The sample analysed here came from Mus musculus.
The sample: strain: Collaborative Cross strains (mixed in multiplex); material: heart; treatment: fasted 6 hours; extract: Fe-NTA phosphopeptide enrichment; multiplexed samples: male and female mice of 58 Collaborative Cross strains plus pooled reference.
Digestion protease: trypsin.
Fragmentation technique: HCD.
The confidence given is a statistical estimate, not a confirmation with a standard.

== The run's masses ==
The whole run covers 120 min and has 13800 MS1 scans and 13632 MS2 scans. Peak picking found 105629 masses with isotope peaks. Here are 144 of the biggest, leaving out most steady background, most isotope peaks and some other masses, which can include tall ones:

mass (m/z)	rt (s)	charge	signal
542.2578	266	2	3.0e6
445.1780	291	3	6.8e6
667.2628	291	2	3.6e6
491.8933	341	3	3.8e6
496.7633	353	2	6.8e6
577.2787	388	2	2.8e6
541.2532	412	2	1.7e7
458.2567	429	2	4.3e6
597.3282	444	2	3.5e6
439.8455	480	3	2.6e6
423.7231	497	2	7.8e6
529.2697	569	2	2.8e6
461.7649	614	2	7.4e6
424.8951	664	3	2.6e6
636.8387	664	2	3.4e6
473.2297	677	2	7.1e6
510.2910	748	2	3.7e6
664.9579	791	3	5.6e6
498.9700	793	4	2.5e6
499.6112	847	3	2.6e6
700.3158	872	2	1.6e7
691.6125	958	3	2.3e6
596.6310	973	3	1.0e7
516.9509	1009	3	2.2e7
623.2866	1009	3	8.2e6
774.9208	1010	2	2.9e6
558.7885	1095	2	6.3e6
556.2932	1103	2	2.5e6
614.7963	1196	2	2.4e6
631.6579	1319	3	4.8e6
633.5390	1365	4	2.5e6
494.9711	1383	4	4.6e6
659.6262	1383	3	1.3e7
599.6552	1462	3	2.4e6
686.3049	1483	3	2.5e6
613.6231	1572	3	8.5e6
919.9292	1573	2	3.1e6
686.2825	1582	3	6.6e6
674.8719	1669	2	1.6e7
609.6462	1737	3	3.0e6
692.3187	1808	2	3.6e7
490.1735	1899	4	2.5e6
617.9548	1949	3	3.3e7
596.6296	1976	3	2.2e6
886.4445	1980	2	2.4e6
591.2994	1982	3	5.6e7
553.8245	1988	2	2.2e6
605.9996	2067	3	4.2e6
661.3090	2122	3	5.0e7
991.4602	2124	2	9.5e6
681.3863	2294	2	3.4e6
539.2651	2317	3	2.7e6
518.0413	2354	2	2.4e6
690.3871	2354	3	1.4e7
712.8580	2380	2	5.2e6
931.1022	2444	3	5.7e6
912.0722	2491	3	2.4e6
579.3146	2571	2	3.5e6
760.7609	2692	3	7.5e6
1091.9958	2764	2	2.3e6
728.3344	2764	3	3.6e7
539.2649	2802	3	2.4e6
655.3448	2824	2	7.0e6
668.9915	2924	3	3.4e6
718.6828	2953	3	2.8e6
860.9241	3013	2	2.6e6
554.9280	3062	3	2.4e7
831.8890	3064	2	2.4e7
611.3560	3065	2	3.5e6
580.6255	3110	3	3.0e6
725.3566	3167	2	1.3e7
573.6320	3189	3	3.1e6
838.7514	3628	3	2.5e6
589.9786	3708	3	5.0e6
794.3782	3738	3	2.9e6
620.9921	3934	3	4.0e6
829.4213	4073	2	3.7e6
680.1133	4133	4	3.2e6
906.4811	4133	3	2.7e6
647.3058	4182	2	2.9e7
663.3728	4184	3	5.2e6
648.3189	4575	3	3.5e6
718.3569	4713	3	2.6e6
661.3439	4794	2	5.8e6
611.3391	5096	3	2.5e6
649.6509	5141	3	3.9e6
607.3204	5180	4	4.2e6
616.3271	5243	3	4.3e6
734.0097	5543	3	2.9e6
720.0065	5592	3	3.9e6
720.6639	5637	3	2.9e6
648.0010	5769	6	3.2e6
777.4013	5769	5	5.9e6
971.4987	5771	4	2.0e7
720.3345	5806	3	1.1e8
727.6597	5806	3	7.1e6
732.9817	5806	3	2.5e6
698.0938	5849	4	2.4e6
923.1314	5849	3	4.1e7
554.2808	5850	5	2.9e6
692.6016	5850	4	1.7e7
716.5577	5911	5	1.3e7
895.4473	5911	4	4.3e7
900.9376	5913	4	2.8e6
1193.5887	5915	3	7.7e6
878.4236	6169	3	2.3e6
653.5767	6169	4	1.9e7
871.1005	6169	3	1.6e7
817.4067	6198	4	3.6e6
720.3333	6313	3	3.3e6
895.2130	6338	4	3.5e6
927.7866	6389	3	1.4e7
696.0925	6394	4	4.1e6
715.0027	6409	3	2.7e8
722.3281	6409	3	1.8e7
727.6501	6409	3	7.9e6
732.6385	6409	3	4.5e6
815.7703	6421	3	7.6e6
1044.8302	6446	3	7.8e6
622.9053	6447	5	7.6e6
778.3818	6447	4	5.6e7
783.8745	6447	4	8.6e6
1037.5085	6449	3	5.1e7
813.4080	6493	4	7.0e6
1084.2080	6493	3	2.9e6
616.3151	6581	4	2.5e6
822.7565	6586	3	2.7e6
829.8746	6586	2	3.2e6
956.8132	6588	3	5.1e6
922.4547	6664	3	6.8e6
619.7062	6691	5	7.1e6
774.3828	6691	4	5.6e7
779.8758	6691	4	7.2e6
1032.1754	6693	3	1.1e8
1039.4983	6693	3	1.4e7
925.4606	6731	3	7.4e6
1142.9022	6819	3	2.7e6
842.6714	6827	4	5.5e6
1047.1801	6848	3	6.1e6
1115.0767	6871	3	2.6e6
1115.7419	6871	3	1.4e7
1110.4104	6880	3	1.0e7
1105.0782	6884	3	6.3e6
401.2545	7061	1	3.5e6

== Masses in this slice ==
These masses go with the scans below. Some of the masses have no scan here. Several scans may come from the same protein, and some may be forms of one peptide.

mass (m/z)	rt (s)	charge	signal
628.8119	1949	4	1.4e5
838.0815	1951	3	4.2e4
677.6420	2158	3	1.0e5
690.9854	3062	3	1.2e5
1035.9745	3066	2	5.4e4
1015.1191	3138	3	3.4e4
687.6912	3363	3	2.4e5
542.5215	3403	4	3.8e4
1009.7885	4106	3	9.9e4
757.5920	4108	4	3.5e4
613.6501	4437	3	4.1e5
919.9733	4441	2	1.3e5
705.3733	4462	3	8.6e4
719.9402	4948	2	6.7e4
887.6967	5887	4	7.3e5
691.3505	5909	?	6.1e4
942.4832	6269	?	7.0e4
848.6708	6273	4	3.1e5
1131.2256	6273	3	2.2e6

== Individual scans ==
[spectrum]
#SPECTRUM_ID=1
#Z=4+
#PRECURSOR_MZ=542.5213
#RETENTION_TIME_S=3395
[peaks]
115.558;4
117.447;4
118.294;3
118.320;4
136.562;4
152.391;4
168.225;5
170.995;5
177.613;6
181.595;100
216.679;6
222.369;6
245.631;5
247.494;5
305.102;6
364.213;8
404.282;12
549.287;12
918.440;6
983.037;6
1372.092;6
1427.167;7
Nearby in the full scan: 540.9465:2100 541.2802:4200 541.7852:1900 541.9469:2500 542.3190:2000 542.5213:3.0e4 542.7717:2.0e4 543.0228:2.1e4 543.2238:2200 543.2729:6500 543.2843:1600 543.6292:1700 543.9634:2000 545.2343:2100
Peak annotations: y6²⁺ 364.213, y10²⁺ 549.287, b1 +(tmtpro)-V 404.282
Candidates, best first:
#1 (tmtpro)-VPS(ph)DSSLGTPDGRPELR (0.25)
#2 (tmtpro)-VPSDS(ph)SLGTPDGRPELR (0.20)
#3 (tmtpro)-VPSDSS(ph)LGTPDGRPELR (0.15)
The doubt is over which residue is modified.
Source protein: Cdc42-interacting protein 4 (Trip10, Q8CJ53), if the peptide is right

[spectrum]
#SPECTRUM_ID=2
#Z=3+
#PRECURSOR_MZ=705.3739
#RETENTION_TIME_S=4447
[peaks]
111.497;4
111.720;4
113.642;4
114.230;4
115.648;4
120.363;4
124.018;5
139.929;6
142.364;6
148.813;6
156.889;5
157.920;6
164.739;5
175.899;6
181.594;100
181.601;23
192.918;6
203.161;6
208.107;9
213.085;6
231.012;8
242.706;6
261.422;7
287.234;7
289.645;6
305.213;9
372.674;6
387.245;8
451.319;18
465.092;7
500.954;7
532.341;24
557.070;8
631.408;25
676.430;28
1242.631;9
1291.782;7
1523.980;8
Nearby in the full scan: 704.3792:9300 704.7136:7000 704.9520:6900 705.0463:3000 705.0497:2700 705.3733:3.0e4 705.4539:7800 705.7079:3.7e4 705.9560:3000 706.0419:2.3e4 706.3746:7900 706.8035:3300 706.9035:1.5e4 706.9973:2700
Peak annotations: no ion series assigned
Candidates, best first: no peptide assigned

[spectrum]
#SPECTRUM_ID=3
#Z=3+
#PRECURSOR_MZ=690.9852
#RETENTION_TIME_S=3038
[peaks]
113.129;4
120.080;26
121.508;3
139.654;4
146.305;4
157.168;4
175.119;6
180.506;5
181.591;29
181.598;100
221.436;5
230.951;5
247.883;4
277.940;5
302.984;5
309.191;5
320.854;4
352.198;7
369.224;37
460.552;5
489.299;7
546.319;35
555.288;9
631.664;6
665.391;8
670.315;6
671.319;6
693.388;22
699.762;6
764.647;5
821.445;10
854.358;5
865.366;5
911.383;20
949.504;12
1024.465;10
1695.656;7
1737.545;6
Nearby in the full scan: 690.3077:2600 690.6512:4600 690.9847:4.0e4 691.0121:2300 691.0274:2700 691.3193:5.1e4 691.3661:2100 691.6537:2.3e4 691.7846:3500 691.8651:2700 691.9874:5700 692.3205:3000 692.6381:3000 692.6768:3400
Peak annotations: y1 +R 175.119, y3 +PP 369.224, y5 +GE 555.288, y6 +D 670.315, b2 +(tmtpro)-PS 489.299, b3 +G 546.319, b4 +F 693.388, b5 +Q 821.445, b6 +Q 949.504, y3-NH3 352.198, y8-H3PO4 854.358, y9-H3PO4 911.383, y10-H3PO4 1024.465, a4 665.391, Imm-F 120.080
Candidates, best first:
#1 (tmtpro)-PSGFQQIGS(ph)DDGEPPR (0.99)
Source protein: Solute carrier family 2, facilitated glucose transporter member 4 (Slc2a4, P14142)

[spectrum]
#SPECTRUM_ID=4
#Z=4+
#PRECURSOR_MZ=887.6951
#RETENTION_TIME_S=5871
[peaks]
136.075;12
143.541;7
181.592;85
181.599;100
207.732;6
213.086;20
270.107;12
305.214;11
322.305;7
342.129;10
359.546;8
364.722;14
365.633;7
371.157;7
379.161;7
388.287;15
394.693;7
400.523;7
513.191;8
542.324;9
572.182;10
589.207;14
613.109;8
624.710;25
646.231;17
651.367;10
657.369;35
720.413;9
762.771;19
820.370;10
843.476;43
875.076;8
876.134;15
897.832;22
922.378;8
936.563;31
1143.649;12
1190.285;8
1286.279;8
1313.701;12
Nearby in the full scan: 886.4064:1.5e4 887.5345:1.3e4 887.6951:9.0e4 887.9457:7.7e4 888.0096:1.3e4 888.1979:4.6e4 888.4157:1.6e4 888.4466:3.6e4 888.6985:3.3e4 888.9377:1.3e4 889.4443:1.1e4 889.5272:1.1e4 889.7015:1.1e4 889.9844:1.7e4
Peak annotations: y5 589.207, y6 +G 646.231, y8 +YL 922.378, b11³⁺ 657.369, b17²⁺ 1313.701, b17³⁺ 876.134, y5-NH3 572.182, b4-H3PO4²⁺ 364.722, b7-H3PO4²⁺ 542.324, b10-H3PO4²⁺ 720.413, b11-H3PO4²⁺ 936.563, b15-H3PO4²⁺ 1143.649, int GPD 270.107, int PDE 342.129, Imm-Y 136.075, cleaved tag 305.214
Candidates, best first:
#1 (tmtpro)-RT(ph)PSLLEQEVK(tmtpro)PSTELEYLGPDEND (0.45)
#2 (tmtpro)-RTPS(ph)LLEQEVK(tmtpro)PSTELEYLGPDEND (0.45)
The doubt is over which residue is modified.
Source protein: Solute carrier family 2, facilitated glucose transporter member 4 (Slc2a4, P14142)

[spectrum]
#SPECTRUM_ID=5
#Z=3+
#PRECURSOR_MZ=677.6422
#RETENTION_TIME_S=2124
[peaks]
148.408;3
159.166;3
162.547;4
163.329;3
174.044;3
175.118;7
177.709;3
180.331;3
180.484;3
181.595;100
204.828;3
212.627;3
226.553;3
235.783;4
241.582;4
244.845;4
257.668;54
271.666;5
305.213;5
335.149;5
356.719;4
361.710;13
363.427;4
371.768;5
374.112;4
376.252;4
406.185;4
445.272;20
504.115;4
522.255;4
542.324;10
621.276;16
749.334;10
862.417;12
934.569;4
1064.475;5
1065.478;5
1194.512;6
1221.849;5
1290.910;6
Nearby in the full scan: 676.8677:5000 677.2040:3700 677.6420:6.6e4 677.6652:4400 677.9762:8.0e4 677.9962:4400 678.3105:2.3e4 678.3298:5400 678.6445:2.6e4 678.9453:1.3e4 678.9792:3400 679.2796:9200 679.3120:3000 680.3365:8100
Peak annotations: y1 +R 175.118, y2 +C(cam) 335.149, y3 +A 406.185, y5 +SQ 621.276, y6 +Q 749.334, y7 +L 862.417, y9 +SD 1064.475, b1 +(tmtpro)-A 376.252, b2-H3PO4 445.272, b3-H3PO4 542.324, cleaved tag 305.213, y9 iso1 1065.478
Candidates, best first:
#1 (tmtpro)-AS(ph)PPTESDLQSQAC(cam)R (0.99)
Source protein: RNA-binding protein 20 (Rbm20, Q3UQS8)

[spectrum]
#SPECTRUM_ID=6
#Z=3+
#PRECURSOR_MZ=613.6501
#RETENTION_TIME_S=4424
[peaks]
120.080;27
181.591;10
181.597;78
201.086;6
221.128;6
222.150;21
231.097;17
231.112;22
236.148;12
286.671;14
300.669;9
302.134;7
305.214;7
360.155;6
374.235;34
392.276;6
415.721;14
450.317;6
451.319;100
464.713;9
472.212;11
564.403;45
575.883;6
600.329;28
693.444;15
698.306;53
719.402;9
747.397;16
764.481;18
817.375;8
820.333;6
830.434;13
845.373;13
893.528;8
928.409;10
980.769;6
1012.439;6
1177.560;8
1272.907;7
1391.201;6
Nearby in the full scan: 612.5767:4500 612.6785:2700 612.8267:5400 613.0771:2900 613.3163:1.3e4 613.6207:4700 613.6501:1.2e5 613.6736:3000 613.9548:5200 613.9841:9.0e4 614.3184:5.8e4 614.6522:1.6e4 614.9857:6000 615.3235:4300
Peak annotations: y1 +K(tmtpro) 451.319, y2 +L 564.403, y3 +E 693.444, y4 +A 764.481, y5 +E 893.528, b1 +(tmtpro)-S(ph) 472.212, b3 +PE 698.306, b4 +F 845.373, y4-NH3²⁺ 374.235, b3-H3PO4 600.329, b4-H3PO4 747.397, b5-H2O 928.409, b8-H3PO4 1177.560, a4 817.375, int EA 201.086, int TE 231.097, int TEA 302.134, Imm-F 120.080, cleaved tag 305.214
Candidates, best first:
#1 (tmtpro)-S(ph)PEFTEAELK(tmtpro) (0.99)
Source protein: RNA-binding protein 20 (Rbm20, Q3UQS8)

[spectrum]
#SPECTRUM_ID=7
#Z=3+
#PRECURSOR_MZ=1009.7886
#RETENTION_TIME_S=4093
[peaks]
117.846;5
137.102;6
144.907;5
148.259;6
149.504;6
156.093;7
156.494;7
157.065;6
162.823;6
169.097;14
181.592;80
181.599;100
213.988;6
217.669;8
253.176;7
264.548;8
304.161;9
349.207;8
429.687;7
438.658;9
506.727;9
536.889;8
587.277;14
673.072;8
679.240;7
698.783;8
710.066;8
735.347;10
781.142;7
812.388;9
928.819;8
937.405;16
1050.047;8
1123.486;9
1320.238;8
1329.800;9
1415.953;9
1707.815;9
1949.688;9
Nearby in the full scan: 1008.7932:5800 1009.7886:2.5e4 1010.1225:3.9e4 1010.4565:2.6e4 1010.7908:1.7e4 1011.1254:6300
Peak annotations: y2 +ER 304.161, y5 +PAD 587.277, y7 +PQ 812.388, b4 735.347, b6 +SD 937.405
Candidates, best first:
#1 (tmtpro)-GEEDSDVSLAPAVQQMSS(ph)PQPADER (0.65)
#2 (tmtpro)-GEEDSDVSLAPAVQQMS(ph)SPQPADER (0.15)
#3 (tmtpro)-GEEDSDVS(ph)LAPAVQQMSSPQPADER (0.05)
The doubt is over which residue is modified.
Source protein: RNA-binding protein 20 (Rbm20, Q3UQS8)

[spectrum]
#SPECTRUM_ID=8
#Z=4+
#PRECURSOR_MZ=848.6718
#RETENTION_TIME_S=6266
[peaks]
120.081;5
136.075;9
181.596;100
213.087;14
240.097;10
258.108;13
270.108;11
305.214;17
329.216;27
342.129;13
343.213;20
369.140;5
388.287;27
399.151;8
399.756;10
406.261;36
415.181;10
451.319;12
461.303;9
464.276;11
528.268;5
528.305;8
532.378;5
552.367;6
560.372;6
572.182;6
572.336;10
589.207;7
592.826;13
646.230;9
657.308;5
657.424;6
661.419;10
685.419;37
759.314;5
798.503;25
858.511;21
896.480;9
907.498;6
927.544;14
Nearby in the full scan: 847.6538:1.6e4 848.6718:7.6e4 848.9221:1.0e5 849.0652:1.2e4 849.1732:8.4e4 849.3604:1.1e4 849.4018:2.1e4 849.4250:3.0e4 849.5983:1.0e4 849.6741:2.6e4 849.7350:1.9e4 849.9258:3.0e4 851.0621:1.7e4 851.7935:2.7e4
Peak annotations: y5 589.207, y6 +G 646.230, y7 +L 759.314, b1 +(tmtpro)-T 406.261, b5 896.480, b10²⁺ 907.498, y5-NH3 572.182, b3-H3PO4 572.336, b4-H3PO4 685.419, b5-H3PO4 798.503, b6-H3PO4 927.544, b10-H3PO4²⁺ 858.511, int GPD 270.108, int PDE 342.129, int GPDE 399.151, int PSTE 415.181, int PSTEL 528.268, int PSTELE 657.308, int EVK(tmtpro) 661.419, Imm-Y 136.075, cleaved tag 305.214
Candidates, best first:
#1 (tmtpro)-TPS(ph)LLEQEVK(tmtpro)PSTELEYLGPDEND (0.90)
Source protein: Solute carrier family 2, facilitated glucose transporter member 4 (Slc2a4, P14142)

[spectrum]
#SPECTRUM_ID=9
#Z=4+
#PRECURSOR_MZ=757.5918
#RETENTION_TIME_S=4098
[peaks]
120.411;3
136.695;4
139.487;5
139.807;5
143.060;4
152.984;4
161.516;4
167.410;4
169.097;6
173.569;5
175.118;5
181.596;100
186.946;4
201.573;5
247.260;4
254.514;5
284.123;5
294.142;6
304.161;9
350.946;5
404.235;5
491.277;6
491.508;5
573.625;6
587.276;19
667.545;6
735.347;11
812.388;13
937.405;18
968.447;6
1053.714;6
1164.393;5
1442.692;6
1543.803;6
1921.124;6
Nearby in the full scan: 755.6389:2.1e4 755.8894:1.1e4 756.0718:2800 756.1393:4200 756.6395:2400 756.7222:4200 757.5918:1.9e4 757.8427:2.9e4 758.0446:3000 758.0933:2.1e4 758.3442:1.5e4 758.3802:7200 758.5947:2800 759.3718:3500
Peak annotations: y1 +R 175.118, y2 +E 304.161, y5 +PAD 587.276, y5²⁺ 294.142, y7 +PQ 812.388, b2 +(tmtpro)-GE 491.277, b4 +ED 735.347, b6 +SD 937.405, y9-H3PO4 968.447, int PAD 284.123
Candidates, best first:
#1 (tmtpro)-GEEDSDVSLAPAVQQMSS(ph)PQPADER (0.70)
#2 (tmtpro)-GEEDSDVSLAPAVQQMS(ph)SPQPADER (0.15)
The doubt is over which residue is modified.
Source protein: RNA-binding protein 20 (Rbm20, Q3UQS8)

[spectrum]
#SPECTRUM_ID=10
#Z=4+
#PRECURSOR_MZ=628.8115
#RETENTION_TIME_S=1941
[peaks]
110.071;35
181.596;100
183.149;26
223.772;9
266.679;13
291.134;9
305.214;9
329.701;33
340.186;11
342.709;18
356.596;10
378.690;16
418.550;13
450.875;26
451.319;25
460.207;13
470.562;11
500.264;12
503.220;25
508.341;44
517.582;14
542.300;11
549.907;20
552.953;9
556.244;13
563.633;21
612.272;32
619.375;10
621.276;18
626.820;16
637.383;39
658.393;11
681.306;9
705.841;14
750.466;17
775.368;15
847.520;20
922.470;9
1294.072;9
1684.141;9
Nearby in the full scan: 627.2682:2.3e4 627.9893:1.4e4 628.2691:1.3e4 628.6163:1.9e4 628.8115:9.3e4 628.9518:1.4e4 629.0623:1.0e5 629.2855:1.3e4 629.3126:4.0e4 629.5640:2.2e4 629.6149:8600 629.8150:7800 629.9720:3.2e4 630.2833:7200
Peak annotations: y1 +K(tmtpro) 451.319, y2 +G 508.341, y3 +E 637.383, y4 +L 750.466, y5 +P 847.520, b2²⁺ +(tmtpro)-AR 266.679, b4²⁺ +GS(ph) 378.690, b9²⁺ 621.276, b10³⁺ +H 460.207, b11³⁺ +E 503.220, y3-H2O 619.375, b4-H3PO4 658.393, b4-H3PO4²⁺ 329.701, b7-H3PO4²⁺ 500.264, b9-H2O²⁺ 612.272, int PLE 340.186, Imm-H 110.071, cleaved tag 305.214
Candidates, best first:
#1 (tmtpro)-ARGS(ph)PEDGSHEASPLEGK(tmtpro) (0.99)
Source protein: RNA-binding protein 20 (Rbm20, Q3UQS8)

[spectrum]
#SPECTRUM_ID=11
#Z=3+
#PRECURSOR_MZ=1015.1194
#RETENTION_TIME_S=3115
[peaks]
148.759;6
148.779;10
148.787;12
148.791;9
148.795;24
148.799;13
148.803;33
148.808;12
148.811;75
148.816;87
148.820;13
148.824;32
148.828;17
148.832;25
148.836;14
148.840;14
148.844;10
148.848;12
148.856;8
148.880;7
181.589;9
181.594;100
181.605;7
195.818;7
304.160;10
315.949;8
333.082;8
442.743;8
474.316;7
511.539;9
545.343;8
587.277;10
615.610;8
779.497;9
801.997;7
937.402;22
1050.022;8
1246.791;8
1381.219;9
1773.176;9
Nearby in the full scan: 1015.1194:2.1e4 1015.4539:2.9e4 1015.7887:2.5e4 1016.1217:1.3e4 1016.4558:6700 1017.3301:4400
Peak annotations: y2 +ER 304.160, y5 +PAD 587.277, b6 937.402
Candidates, best first:
#1 (tmtpro)-GEEDSDVSLAPAVQQM(ox)SS(ph)PQPADER (0.30)
#2 (tmtpro)-GEEDSDVS(ph)LAPAVQQM(ox)SSPQPADER (0.20)
#3 (tmtpro)-GEEDSDVSLAPAVQQM(ox)S(ph)SPQPADER (0.10)
#4 (tmtpro)-LPHEEEEGPGAGDEMSC(cam)GSSGASHRR (0.05)
Source protein: RNA-binding protein 20 (Rbm20, Q3UQS8), if the peptide is right

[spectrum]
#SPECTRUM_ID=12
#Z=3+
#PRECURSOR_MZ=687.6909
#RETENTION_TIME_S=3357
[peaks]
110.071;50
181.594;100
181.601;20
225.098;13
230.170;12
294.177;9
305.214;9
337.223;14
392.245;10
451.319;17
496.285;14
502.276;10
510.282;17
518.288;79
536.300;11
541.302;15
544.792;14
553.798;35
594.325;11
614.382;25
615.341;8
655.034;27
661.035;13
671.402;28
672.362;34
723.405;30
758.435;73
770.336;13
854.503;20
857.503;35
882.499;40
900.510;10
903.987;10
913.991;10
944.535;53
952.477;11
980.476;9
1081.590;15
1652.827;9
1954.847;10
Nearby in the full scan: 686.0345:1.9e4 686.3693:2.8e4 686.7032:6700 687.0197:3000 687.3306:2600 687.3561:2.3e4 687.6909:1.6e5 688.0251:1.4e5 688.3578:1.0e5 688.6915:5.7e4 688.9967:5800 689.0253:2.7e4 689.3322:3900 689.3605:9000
Peak annotations: y1 +K(tmtpro) 451.319, y2 +Y 614.382, y3 +G 671.402, y4 +S 758.435, y5 +V 857.503, y6 +S 944.535, y7 +H 1081.590, y7²⁺ 541.302, y11²⁺ 723.405, b1 +(tmtpro)-S 392.245, b5 770.336, b7 +PL 980.476, b3-H3PO4 518.288, b4-H3PO4 615.341, b5-H3PO4 672.362, b7-H3PO4 882.499, b8-H3PO4²⁺ 510.282, b9-H3PO4²⁺ 553.798, a7 952.477, p-H3PO4³⁺ 655.034, int HS 225.098, int PGPLH 502.276, Imm-H 110.071, cleaved tag 305.214
Candidates, best first:
#1 (tmtpro)-SGS(ph)PGPLHSVSGYK(tmtpro) (0.98)
Source protein: RNA-binding protein 20 (Rbm20, Q3UQS8)

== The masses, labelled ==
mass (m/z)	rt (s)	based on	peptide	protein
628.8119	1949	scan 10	(tmtpro)-ARGS(ph)PEDGSHEASPLEGK(tmtpro)	Rbm20
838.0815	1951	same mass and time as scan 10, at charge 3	(tmtpro)-ARGS(ph)PEDGSHEASPLEGK(tmtpro)	Rbm20
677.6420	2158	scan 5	(tmtpro)-AS(ph)PPTESDLQSQAC(cam)R	Rbm20
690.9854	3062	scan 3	(tmtpro)-PSGFQQIGS(ph)DDGEPPR	Slc2a4
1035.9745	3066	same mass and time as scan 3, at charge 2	(tmtpro)-PSGFQQIGS(ph)DDGEPPR	Slc2a4
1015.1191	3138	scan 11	(tmtpro)-GEEDSDVSLAPAVQQM(ox)SS(ph)PQPADER (only a guess)	Rbm20, if the peptide is right
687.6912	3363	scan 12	(tmtpro)-SGS(ph)PGPLHSVSGYK(tmtpro)	Rbm20
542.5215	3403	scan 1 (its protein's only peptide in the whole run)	(tmtpro)-VPS(ph)DSSLGTPDGRPELR (only a guess)	Trip10, if the peptide is right (rests on one peptide)
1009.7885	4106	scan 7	(tmtpro)-GEEDSDVSLAPAVQQMSS(ph)PQPADER (site uncertain)	Rbm20
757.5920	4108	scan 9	(tmtpro)-GEEDSDVSLAPAVQQMSS(ph)PQPADER (site uncertain)	Rbm20
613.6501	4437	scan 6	(tmtpro)-S(ph)PEFTEAELK(tmtpro)	Rbm20
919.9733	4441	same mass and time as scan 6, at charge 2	(tmtpro)-S(ph)PEFTEAELK(tmtpro)	Rbm20
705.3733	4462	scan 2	no label	-
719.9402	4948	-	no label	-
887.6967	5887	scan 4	(tmtpro)-RT(ph)PSLLEQEVK(tmtpro)PSTELEYLGPDEND (site uncertain)	Slc2a4
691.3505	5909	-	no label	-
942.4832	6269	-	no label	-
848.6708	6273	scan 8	(tmtpro)-TPS(ph)LLEQEVK(tmtpro)PSTELEYLGPDEND	Slc2a4
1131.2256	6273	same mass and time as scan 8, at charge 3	(tmtpro)-TPS(ph)LLEQEVK(tmtpro)PSTELEYLGPDEND	Slc2a4

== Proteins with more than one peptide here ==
- Scans 3, 4 and 8: 3 peptides of Solute carrier family 2, facilitated glucose transporter member 4 (Slc2a4, P14142). These scans cover residues 2-17 and 485-509 of its 509 residues.
- Scans 5, 6, 7, 9, 10 and 12: 5 peptides of RNA-binding protein 20 (Rbm20, Q3UQS8). These scans cover residues 726-739, 1009-1033, 1046-1078 and 1093-1102 of its 1199 residues. Scan 11 may belong here too.